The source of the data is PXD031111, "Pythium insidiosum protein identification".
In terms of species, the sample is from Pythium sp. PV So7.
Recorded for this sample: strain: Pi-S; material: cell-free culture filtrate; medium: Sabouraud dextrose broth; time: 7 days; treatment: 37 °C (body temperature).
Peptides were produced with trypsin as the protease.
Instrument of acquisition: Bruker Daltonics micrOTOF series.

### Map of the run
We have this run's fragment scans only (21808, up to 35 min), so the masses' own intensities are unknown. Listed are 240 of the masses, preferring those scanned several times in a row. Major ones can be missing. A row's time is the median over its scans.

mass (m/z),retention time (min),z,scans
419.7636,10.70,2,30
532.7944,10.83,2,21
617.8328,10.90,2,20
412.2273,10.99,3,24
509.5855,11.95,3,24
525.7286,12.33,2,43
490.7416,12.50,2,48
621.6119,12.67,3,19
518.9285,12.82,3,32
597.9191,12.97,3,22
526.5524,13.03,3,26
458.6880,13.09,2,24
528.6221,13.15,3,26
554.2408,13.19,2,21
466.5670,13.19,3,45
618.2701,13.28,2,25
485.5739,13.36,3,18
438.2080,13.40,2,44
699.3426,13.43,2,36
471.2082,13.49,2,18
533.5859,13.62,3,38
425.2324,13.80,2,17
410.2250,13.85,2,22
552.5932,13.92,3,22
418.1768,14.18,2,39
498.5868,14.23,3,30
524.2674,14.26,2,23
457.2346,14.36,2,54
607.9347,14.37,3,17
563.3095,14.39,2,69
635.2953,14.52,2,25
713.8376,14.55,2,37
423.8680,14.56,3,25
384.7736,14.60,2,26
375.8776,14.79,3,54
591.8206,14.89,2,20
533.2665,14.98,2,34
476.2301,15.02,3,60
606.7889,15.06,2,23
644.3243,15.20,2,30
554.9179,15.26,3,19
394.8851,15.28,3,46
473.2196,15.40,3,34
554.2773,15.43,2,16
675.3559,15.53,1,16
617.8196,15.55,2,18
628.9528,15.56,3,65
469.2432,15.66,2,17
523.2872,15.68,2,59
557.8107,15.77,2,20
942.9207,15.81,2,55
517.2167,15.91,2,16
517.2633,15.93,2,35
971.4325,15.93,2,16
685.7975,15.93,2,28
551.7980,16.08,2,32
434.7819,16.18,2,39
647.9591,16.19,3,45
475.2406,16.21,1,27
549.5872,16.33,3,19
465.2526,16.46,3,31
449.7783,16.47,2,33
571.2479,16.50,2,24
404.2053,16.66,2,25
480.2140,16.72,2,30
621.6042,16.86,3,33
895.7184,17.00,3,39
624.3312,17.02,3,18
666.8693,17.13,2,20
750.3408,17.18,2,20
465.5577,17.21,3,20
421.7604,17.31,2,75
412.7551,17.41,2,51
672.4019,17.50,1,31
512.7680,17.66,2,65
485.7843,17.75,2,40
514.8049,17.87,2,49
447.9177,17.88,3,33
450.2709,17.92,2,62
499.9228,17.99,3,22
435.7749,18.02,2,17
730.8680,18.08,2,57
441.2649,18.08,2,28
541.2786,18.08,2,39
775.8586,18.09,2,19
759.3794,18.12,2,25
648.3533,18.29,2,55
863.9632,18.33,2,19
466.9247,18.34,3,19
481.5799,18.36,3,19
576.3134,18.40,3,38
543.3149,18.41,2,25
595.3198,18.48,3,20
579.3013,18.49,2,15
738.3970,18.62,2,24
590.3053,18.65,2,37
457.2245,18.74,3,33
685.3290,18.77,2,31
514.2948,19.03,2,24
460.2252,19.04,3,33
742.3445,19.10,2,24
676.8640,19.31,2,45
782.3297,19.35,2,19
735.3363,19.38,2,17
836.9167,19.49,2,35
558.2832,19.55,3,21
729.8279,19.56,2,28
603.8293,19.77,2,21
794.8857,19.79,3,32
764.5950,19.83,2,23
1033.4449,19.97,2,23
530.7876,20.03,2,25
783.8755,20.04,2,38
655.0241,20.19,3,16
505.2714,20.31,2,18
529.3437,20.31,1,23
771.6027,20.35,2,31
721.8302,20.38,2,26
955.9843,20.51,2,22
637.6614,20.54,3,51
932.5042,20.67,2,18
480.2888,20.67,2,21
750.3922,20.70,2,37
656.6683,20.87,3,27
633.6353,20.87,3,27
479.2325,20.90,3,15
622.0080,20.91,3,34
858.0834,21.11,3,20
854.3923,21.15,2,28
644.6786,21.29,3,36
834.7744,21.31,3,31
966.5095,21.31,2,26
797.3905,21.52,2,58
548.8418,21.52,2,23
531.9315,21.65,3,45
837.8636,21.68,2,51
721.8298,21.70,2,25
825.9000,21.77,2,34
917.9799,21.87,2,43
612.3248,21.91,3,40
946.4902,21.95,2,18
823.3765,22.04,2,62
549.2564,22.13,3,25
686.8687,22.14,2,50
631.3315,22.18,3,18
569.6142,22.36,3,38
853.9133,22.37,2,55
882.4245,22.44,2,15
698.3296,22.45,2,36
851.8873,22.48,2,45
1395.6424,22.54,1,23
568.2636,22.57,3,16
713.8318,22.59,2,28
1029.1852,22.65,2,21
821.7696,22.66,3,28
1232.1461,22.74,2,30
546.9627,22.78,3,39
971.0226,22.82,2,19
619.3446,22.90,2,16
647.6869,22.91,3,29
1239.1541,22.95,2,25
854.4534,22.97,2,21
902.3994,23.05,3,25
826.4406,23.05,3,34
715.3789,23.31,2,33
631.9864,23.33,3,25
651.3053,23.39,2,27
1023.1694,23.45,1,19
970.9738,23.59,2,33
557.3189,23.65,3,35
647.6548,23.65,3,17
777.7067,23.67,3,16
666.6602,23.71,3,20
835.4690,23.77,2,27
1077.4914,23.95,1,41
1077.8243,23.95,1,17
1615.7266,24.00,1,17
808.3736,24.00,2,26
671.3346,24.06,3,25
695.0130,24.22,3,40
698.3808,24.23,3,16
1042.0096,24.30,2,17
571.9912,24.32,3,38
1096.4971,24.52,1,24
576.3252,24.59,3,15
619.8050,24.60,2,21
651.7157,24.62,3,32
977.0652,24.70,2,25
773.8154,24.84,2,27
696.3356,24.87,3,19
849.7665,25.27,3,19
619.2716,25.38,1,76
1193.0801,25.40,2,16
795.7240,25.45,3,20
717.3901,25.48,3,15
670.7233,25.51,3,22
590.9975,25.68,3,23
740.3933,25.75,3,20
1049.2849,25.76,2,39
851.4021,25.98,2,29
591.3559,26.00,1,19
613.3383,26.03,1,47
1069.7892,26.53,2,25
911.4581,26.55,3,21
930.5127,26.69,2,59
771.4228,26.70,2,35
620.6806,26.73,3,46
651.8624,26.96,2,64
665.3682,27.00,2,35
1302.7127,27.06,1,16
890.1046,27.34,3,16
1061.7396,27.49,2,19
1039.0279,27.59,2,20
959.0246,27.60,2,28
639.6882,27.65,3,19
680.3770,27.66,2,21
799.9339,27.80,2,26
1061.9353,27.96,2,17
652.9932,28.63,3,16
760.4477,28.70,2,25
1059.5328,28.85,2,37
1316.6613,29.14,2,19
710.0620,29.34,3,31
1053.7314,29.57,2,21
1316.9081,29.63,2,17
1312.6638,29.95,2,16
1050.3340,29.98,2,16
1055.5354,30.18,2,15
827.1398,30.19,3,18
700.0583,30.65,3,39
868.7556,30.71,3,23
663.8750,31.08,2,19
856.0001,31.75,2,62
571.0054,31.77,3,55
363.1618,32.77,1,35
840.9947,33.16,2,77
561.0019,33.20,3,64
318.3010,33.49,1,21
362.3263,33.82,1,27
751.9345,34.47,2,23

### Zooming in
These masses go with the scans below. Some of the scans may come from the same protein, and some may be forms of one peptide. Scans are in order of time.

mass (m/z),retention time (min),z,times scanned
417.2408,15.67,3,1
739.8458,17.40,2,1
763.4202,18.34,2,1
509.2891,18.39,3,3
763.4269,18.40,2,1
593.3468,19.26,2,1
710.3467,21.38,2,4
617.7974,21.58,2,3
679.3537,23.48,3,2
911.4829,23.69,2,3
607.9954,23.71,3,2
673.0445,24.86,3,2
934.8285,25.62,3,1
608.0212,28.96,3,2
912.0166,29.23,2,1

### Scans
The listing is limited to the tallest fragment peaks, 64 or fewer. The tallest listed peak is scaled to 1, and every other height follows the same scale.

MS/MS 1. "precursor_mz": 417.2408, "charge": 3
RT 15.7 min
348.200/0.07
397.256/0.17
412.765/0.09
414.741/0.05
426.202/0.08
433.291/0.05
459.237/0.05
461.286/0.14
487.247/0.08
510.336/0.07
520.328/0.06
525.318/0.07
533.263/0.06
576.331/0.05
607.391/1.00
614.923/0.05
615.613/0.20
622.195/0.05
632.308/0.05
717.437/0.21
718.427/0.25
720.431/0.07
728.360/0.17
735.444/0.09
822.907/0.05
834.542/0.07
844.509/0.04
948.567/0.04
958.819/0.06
Peak annotations:
397.256,y(3) +HLK
510.336,y(4) +L
607.391,y(5) +P
735.444,y(6) +Q
948.567,y(8) +NV
525.318,y(9)^2 +T
718.427,y(6)-NH3
487.247,b(9)-NH3^2
348.200,internal-PLH
461.286,internal-PLHL
Proposed sequence: AETNVQPLHLK
Probability correct: 0.99
From: Phosphotyrosine protein phosphatase I domain-containing protein (P43SY_008290, A0AAD5M7X5, Pythium insidiosum)

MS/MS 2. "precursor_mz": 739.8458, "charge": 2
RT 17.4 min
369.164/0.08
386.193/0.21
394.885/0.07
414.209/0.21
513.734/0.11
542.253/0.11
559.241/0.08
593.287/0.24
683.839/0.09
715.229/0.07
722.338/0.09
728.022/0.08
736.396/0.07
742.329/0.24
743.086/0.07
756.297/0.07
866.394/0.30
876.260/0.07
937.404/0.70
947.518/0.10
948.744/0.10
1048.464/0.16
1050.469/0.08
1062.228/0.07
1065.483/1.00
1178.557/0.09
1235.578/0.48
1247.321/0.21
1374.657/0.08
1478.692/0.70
Peak annotations:
593.287,y(5)
866.394,y(7) +C[Carbamidomethyl]L
1065.483,y(9) +QA
1178.557,y(10) +I
1235.578,y(11) +G
542.253,b(5)
1048.464,y(9)-NH3
756.297,b(7)-NH3
Proposed sequence: NEGIQAC[Carbamidomethyl]LSEETK
Probability correct: 0.99
From: Phosphotyrosine protein phosphatase I domain-containing protein (P43SY_008290, A0AAD5M7X5, Pythium insidiosum)

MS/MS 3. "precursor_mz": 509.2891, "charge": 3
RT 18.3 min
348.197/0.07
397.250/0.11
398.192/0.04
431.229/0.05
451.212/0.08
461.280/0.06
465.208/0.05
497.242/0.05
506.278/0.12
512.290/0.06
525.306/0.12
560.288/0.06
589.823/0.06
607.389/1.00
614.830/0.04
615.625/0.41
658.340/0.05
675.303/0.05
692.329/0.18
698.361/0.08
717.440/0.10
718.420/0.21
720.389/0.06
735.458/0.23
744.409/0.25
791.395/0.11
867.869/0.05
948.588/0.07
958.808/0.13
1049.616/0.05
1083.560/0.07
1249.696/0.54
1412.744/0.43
Relative to scan 1, the neutral mass is about 276.14 Da heavier. Shared peaks include scan 1's y(3), y(5), y(6) and y(9)^2.
Peak annotations:
397.250,y(3) +HLK
607.389,y(5) +PL
735.458,y(6) +Q
1049.616,y(9) +TNV
525.306,y(9)^2
589.823,y(10)^2 +E
1249.696,y(11) +A
1412.744,y(12) +Y
348.197,b(3) +IYA
692.329,b(6) +ETN
791.395,b(7) +V
718.420,y(6)-NH3
698.361,y(12)-NH3^2
675.303,b(6)-NH3
Proposed sequence: IYAETNVQPLHLK
Probability correct: 0.99
From: Phosphotyrosine protein phosphatase I domain-containing protein (P43SY_008290, A0AAD5M7X5, Pythium insidiosum)

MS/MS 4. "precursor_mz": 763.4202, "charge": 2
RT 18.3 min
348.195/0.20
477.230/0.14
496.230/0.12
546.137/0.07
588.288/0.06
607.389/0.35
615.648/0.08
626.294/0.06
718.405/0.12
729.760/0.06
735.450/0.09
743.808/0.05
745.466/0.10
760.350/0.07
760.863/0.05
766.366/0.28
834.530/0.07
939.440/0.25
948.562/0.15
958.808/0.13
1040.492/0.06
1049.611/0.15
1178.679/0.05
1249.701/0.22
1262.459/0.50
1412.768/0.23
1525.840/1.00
Same neutral mass as scan 3, in a different charge state and at about the same time. The peaks in common include scan 3's b(3), y(5), y(6), y(9), y(11) and y(12).
Peak annotations:
607.389,y(5)
735.450,y(6) +Q
834.530,y(7) +V
948.562,y(8) +N
1049.611,y(9) +T
1249.701,y(11) +AE
1412.768,y(12) +Y
348.195,b(3) +IYA
477.230,b(4) +E
1525.840,precursor
Proposed sequence: IYAETNVQPLHLK
Probability correct: 0.99
From: Phosphotyrosine protein phosphatase I domain-containing protein (P43SY_008290, A0AAD5M7X5, Pythium insidiosum)

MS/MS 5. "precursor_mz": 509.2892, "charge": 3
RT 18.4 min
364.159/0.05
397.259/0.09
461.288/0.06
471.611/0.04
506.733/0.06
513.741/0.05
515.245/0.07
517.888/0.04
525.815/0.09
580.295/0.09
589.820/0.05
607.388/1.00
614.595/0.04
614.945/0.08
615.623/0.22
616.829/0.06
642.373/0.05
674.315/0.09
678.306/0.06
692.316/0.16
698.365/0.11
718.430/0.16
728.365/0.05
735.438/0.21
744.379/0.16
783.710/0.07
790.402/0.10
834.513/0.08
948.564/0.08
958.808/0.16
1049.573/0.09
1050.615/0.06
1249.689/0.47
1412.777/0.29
Same precursor as scan 3 and at about the same time. Recurring here: that scan's b(6), y(3), y(5), y(10)^2 and y(11).
Peak annotations:
397.259,y(3) +HLK
607.388,y(5) +PL
735.438,y(6) +Q
834.513,y(7) +V
948.564,y(8) +N
589.820,y(10)^2 +ET
1249.689,y(11) +A
1412.777,y(12) +Y
692.316,b(6)
718.430,y(6)-NH3
616.829,y(11)-NH3^2
698.365,y(12)-NH3^2
674.315,b(6)-H2O
Proposed sequence: IYAETNVQPLHLK
Probability correct: 0.99
From: Phosphotyrosine protein phosphatase I domain-containing protein (P43SY_008290, A0AAD5M7X5, Pythium insidiosum)

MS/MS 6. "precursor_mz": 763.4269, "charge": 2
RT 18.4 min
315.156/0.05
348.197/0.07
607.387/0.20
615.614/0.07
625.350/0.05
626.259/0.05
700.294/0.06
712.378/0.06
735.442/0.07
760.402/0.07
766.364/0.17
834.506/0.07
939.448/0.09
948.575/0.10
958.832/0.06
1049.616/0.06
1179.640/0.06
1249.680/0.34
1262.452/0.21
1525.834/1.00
The same neutral mass as scan 3, at another charge and at about the same time. Recurring here: that scan's b(3), y(5), y(6), y(9) and y(11).
Peak annotations:
607.387,y(5)
735.442,y(6) +Q
834.506,y(7) +V
948.575,y(8) +N
1049.616,y(9) +T
1249.680,y(11) +AE
625.350,y(11)^2
348.197,b(3) +IYA
1525.834,precursor
Proposed sequence: IYAETNVQPLHLK
Probability correct: 0.99
From: Phosphotyrosine protein phosphatase I domain-containing protein (P43SY_008290, A0AAD5M7X5, Pythium insidiosum)

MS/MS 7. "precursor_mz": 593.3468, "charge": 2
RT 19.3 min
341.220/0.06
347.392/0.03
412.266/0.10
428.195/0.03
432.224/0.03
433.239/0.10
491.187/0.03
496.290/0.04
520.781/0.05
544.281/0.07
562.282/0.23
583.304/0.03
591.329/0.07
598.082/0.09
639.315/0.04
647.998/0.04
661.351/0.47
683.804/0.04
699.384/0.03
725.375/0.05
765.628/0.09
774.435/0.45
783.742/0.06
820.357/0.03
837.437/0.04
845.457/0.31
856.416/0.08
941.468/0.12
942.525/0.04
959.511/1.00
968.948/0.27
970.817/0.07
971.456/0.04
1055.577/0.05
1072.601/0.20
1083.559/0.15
Peak annotations:
433.239,y(4)
562.282,y(5) +E
661.351,y(6) +V
774.435,y(7) +L
959.511,y(9) +NA
1072.601,y(10) +L
341.220,b(3) +ILN
1055.577,y(10)-NH3
Proposed sequence: ILNALVEQASK
Probability correct: 0.99
From: Ornithine aminotransferase (P43SY_003138, A0AAD5LEA6, Pythium insidiosum)

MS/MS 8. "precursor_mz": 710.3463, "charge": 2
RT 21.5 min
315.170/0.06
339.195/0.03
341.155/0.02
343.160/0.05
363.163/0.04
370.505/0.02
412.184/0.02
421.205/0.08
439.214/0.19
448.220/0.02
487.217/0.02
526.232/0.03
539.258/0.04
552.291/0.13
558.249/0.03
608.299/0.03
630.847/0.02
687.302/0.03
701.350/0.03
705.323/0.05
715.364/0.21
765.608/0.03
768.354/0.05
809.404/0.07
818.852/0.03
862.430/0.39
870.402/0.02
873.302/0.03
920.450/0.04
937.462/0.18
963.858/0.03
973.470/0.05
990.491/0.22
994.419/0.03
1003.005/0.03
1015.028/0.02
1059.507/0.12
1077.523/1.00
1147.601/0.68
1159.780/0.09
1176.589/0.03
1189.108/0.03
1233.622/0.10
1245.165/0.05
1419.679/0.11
Peak annotations:
439.214,y(3) +EYK
715.364,y(5) +YI
862.430,y(6) +F
990.491,y(7) +Q
1077.523,y(8) +S
539.258,y(8)^2
1176.589,y(9) +V
1233.622,y(10) +G
343.160,b(4)
558.249,b(6) +SQ
705.323,b(7) +F
421.205,y(3)-H2O
973.470,y(7)-NH3
1059.507,y(8)-H2O
608.299,y(10)-H2O^2
412.184,b(5)-H2O
687.302,b(7)-H2O
1419.679,precursor
363.163,internal-SQF
526.232,internal-SQFY
Proposed sequence: ADGVSQFYIEYK
Probability correct: 0.99
From: CBM21 domain-containing protein (P43SY_009669, A0AAD5Q5A6, Pythium insidiosum)

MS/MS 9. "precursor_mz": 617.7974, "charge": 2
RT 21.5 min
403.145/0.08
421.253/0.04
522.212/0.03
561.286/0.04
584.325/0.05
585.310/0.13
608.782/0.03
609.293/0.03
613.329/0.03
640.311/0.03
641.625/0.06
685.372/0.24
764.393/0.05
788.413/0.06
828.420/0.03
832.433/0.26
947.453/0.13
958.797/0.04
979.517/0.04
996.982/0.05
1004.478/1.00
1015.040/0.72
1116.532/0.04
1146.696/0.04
Peak annotations:
421.253,y(3) +FVR
584.325,y(4) +Y
685.372,y(5) +T
832.433,y(6) +F
947.453,y(7) +D
1004.478,y(8) +G
403.145,b(4)
608.782,precursor-H2O^2
Proposed sequence: TEGDFTYFVR
Probability correct: 0.99
From: Phosphotyrosine protein phosphatase I domain-containing protein (P43SY_008290, A0AAD5M7X5, Pythium insidiosum)

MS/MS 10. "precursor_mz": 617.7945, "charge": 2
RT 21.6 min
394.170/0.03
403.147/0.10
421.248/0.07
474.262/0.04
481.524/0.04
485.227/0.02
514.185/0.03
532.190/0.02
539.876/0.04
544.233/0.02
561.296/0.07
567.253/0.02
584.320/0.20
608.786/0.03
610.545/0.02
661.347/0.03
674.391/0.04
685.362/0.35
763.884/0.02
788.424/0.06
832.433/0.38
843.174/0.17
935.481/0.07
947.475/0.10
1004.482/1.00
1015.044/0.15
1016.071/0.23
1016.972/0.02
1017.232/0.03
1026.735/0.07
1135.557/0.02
Same precursor as scan 9 and at about the same time. Shared peaks include scan 9's b(4), y(3), y(4), y(5), y(6) and y(8).
Peak annotations:
421.248,y(3) +FVR
584.320,y(4) +Y
685.362,y(5) +T
832.433,y(6) +F
947.475,y(7) +D
1004.482,y(8) +G
403.147,b(4)
608.786,precursor-H2O^2
Proposed sequence: TEGDFTYFVR
Probability correct: 0.99
From: Phosphotyrosine protein phosphatase I domain-containing protein (P43SY_008290, A0AAD5M7X5, Pythium insidiosum)

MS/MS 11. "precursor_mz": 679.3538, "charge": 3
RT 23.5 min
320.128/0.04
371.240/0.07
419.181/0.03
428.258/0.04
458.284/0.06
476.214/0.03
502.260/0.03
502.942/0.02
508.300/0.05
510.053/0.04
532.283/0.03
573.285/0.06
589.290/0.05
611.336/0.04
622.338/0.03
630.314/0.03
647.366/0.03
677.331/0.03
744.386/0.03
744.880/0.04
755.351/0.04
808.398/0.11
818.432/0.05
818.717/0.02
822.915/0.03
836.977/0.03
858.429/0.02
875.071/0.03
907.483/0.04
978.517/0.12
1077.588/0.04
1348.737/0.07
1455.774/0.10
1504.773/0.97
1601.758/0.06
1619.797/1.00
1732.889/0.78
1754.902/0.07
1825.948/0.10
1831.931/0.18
Peak annotations: no ion series assigned
Proposed sequence: unassigned

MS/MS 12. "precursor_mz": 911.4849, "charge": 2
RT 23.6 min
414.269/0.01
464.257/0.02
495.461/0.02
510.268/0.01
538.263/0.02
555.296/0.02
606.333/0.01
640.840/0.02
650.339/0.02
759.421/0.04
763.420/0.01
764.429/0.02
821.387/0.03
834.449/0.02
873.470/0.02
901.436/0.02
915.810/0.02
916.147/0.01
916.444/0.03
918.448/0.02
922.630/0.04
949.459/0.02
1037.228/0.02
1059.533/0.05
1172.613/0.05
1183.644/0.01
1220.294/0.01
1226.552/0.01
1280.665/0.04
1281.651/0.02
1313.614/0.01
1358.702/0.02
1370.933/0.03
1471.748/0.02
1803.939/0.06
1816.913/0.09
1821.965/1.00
Peak annotations:
873.470,y(8)
1059.533,y(10) +AD
1172.613,y(11) +I
1358.702,y(12) +W
464.257,b(4)
650.339,b(5) +W
763.420,b(6) +I
834.449,b(7) +A
Proposed sequence: HNVLWIADEVQTGLAR
Probability correct: 0.90
From: Ornithine aminotransferase (P43SY_003138, A0AAD5LEA6, Pythium insidiosum)

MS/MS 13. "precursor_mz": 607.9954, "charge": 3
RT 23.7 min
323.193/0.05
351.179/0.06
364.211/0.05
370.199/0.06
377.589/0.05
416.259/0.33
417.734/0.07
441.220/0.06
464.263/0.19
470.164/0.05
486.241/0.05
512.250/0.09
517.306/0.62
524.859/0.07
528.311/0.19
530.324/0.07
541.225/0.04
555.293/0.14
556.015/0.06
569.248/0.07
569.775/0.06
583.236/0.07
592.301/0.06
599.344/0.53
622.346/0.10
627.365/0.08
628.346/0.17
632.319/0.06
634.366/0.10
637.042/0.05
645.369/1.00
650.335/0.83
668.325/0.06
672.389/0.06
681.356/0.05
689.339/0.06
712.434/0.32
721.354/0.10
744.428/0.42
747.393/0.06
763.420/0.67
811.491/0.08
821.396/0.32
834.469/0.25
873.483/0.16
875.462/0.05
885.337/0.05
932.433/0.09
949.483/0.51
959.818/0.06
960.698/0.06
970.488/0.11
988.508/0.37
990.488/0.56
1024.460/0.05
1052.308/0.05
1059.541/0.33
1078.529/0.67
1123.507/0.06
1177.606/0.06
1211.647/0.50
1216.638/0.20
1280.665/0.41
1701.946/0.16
Same neutral mass as scan 12, at another charge and at about the same time. The peaks in common include that scan's b(4), b(5), b(6), y(8) and y(10).
Peak annotations:
416.259,y(4)
517.306,y(5) +T
645.369,y(6) +Q
323.193,y(6)^2
744.428,y(7) +V
873.483,y(8) +E
988.508,y(9) +D
1059.541,y(10) +A
351.179,b(3) +HNV
464.263,b(4) +L
650.335,b(5) +W
763.420,b(6) +I
834.469,b(7) +A
417.734,b(7)^2
949.483,b(8) +D
1078.529,b(9) +E
1177.606,b(10) +V
627.365,y(6)-H2O
628.346,y(6)-NH3
364.211,y(7)-NH3^2
970.488,y(9)-H2O
486.241,y(9)-NH3^2
632.319,b(5)-H2O
622.346,a(5)
Proposed sequence: HNVLWIADEVQTGLAR
Probability correct: 0.99
From: Ornithine aminotransferase (P43SY_003138, A0AAD5LEA6, Pythium insidiosum)

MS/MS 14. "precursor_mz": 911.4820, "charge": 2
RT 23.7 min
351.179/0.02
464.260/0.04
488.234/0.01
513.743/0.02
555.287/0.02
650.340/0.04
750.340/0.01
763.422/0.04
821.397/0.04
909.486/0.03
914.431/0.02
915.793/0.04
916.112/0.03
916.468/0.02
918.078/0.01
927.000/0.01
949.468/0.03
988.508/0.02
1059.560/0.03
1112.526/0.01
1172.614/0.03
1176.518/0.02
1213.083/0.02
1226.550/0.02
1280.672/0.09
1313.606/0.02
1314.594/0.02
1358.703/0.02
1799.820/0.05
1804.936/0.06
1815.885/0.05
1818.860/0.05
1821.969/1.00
Same precursor as scan 12 and at about the same time. Recurring here: that scan's b(4), b(5), b(6), y(11) and y(12).
Peak annotations:
988.508,y(9)
1059.560,y(10) +A
1172.614,y(11) +I
1358.703,y(12) +W
351.179,b(3) +HNV
464.260,b(4) +L
650.340,b(5) +W
763.422,b(6) +I
1821.969,precursor
Proposed sequence: HNVLWIADEVQTGLAR
Probability correct: 0.90
From: Ornithine aminotransferase (P43SY_003138, A0AAD5LEA6, Pythium insidiosum)

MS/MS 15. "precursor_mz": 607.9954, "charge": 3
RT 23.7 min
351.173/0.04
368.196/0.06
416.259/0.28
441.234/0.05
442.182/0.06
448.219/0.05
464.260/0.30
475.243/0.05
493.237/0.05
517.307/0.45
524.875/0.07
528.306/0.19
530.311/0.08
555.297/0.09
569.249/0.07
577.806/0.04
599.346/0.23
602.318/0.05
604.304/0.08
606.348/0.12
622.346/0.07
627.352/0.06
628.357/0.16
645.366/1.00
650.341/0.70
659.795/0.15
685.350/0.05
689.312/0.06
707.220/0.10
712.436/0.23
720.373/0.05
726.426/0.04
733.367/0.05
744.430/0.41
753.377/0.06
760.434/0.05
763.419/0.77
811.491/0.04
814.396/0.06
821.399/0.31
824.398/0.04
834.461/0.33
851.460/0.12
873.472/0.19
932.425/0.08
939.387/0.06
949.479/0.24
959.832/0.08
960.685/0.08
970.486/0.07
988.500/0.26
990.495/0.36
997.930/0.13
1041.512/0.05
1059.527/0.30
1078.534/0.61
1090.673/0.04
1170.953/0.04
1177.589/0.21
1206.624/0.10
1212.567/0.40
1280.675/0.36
The same precursor as scan 13 and at about the same time. Recurring here: that scan's b(10), y(4), y(5), y(6), y(7), y(8), y(9) and y(10).
Peak annotations:
416.259,y(4)
517.307,y(5) +T
645.366,y(6) +Q
744.430,y(7) +V
873.472,y(8) +E
988.500,y(9) +D
1059.527,y(10) +A
351.173,b(3) +HNV
464.260,b(4) +L
650.341,b(5) +W
763.419,b(6) +I
834.461,b(7) +A
949.479,b(8) +D
475.243,b(8)^2
1078.534,b(9) +E
1177.589,b(10) +V
627.352,y(6)-H2O
726.426,y(7)-H2O
970.486,y(9)-H2O
1041.512,y(10)-H2O
577.806,y(11)-H2O^2
602.318,precursor-NH3^3
Proposed sequence: HNVLWIADEVQTGLAR
Probability correct: 0.99
From: Ornithine aminotransferase (P43SY_003138, A0AAD5LEA6, Pythium insidiosum)

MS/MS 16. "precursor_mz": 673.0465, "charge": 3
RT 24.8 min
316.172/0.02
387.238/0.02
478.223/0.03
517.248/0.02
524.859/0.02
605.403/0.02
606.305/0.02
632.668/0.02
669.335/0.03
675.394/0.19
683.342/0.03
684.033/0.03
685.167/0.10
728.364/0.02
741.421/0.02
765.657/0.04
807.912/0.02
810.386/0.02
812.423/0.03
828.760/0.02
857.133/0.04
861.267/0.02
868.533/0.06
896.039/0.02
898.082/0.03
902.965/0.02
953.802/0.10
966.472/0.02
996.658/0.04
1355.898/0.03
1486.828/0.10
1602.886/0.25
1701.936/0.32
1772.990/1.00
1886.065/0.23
Peak annotations:
868.533,y(8)
996.658,y(9) +K
1602.886,y(14)
1701.936,y(15) +V
1772.990,y(16) +A
1886.065,y(17) +L
316.172,b(3) +MLA
Proposed sequence: MLAVD[Carbamidomethyl]YDGVKPDILILGK
Probability correct: 0.15
Competing matches: MLAVDYD[Carbamidomethyl]GVKPDILILGK (0.15); none of these (0.70)
The doubt is over which residue is modified.
From: Ornithine aminotransferase (P43SY_003138, A0AAD5LEA6, Pythium insidiosum), if the peptide is right

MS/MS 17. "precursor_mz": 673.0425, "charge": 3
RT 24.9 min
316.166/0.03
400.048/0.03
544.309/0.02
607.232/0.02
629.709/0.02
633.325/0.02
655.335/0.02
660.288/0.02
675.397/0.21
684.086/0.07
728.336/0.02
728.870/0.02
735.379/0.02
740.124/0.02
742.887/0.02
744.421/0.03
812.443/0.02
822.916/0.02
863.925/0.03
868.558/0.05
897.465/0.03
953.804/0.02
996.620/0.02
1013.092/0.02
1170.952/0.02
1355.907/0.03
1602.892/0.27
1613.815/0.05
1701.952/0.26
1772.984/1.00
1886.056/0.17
Peak annotations:
868.558,y(8)
744.421,y(13)^2
1602.892,y(14) +D
1701.952,y(15) +V
1772.984,y(16) +A
1886.056,y(17) +L
316.166,b(3) +MLA
728.870,b(13)-H2O^2
Proposed sequence: MLAVDYD[Carbamidomethyl]GVKPDILILGK
Probability correct: 0.20
Competing matches: MLAVDYDGVK[Carbamidomethyl]PDILILGK (0.10); none of these (0.70)
The doubt is over which residue is modified.
From: Ornithine aminotransferase (P43SY_003138, A0AAD5LEA6, Pythium insidiosum), if the peptide is right

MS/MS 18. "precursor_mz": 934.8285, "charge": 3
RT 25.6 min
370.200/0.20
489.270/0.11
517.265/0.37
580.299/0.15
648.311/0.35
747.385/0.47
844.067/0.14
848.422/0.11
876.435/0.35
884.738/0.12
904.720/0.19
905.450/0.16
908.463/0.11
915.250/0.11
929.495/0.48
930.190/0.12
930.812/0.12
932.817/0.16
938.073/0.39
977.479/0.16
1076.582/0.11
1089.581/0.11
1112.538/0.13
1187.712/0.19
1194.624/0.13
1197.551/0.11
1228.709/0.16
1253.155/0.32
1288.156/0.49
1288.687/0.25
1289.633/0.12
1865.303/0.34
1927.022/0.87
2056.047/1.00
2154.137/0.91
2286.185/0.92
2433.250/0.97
Peak annotations:
1076.582,y(9)
1927.022,y(18)
2056.047,y(19) +E
2286.185,y(21) +MV
2433.250,y(22) +F
1288.156,y(24)^2 +AA
648.311,b(6)
747.385,b(7) +V
876.435,b(8) +E
Proposed sequence: NIAAFMVEPIQGEAGVVVPDEGYLKR
Probability correct: 0.90
From: Ornithine aminotransferase (P43SY_003138, A0AAD5LEA6, Pythium insidiosum)

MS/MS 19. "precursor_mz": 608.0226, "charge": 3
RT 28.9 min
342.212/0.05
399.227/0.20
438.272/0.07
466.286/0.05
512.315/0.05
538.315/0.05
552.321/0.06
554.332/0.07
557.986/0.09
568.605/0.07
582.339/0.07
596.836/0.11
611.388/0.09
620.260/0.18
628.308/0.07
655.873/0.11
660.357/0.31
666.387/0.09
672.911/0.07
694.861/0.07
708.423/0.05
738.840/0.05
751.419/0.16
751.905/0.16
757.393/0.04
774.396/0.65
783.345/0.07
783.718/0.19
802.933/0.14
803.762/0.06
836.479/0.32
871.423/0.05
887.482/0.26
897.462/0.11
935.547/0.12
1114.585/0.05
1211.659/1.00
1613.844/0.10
Peak annotations:
660.357,y(6)
774.396,y(7) +N
887.482,y(8) +L
1211.659,y(12)
655.873,y(13)^2 +V
399.227,b(4)
512.315,b(5) +I
611.388,b(6) +V
708.423,b(7) +P
836.479,b(9) +AG
935.547,b(10) +V
438.272,internal-PAGVL
Proposed sequence: GLLDIVPAGVLNGEDVIK
Probability correct: 0.90
From: fructose-bisphosphate aldolase (P43SY_000986, A0AAD5M1U4, Pythium insidiosum)

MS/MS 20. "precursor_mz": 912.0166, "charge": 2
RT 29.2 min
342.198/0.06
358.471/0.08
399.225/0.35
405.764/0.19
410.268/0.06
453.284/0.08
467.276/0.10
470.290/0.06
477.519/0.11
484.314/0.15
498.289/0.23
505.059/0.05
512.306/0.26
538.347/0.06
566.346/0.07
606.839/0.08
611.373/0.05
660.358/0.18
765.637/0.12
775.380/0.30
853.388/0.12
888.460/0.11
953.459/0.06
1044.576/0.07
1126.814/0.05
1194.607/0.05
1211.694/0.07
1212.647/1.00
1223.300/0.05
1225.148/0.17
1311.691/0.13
Against scan 19, this peptide measures about 0.97 Da heavier. The peaks in common include that scan's b(4), b(5), b(6) and y(6). Shifted by that mass: that scan's y(7) to 775.380, y(8) to 888.460, y(12) to 1212.647.
Peak annotations:
660.358,y(6)
775.380,y(7) +N[Deamidated]
888.460,y(8) +L
1044.576,y(10) +GV
1212.647,y(12) +PA
606.839,y(12)^2
1311.691,y(13) +V
399.225,b(4)
512.306,b(5) +I
611.373,b(6) +V
484.314,a(5)
Proposed sequence: GLLDIVPAGVLN[Deamidated]GEDVIK
Probability correct: 0.90
From: fructose-bisphosphate aldolase (P43SY_000986, A0AAD5M1U4, Pythium insidiosum)

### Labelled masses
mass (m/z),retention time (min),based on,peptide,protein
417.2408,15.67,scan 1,AETNVQPLHLK,Phosphotyrosine protein phosphatase I domain-containing protein (A0AAD5M7X5)
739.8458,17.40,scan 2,NEGIQAC[Carbamidomethyl]LSEETK,Phosphotyrosine protein phosphatase I domain-containing protein (A0AAD5M7X5)
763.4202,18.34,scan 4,IYAETNVQPLHLK,Phosphotyrosine protein phosphatase I domain-containing protein (A0AAD5M7X5)
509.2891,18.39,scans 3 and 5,IYAETNVQPLHLK,Phosphotyrosine protein phosphatase I domain-containing protein (A0AAD5M7X5)
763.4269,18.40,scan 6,IYAETNVQPLHLK,Phosphotyrosine protein phosphatase I domain-containing protein (A0AAD5M7X5)
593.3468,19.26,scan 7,ILNALVEQASK,Ornithine aminotransferase (A0AAD5LEA6)
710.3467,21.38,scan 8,ADGVSQFYIEYK,CBM21 domain-containing protein (A0AAD5Q5A6)
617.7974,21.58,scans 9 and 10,TEGDFTYFVR,Phosphotyrosine protein phosphatase I domain-containing protein (A0AAD5M7X5)
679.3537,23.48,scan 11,unlabelled,-
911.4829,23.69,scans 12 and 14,HNVLWIADEVQTGLAR,Ornithine aminotransferase (A0AAD5LEA6)
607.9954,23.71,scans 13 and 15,HNVLWIADEVQTGLAR,Ornithine aminotransferase (A0AAD5LEA6)
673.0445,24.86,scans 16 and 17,MLAVDYD[Carbamidomethyl]GVKPDILILGK (only a guess),"Ornithine aminotransferase (A0AAD5LEA6), if the peptide is right"
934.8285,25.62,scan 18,NIAAFMVEPIQGEAGVVVPDEGYLKR,Ornithine aminotransferase (A0AAD5LEA6)
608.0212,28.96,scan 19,GLLDIVPAGVLNGEDVIK,fructose-bisphosphate aldolase (A0AAD5M1U4)
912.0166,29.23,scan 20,GLLDIVPAGVLN[Deamidated]GEDVIK,fructose-bisphosphate aldolase (A0AAD5M1U4)

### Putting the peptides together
- Scans 1, 2, 3, 4, 5, 6, 9 and 10: 4 peptides of Phosphotyrosine protein phosphatase I domain-containing protein (P43SY_008290, A0AAD5M7X5, Pythium insidiosum). These scans cover residues 334-359 and 368-377 of its 628 residues.
- Scans 7, 12, 13, 14, 15 and 18: 3 peptides of Ornithine aminotransferase (P43SY_003138, A0AAD5LEA6, Pythium insidiosum). These scans cover residues 95-105, 223-248 and 256-271 of its 442 residues. Scans 16 and 17 may belong here too.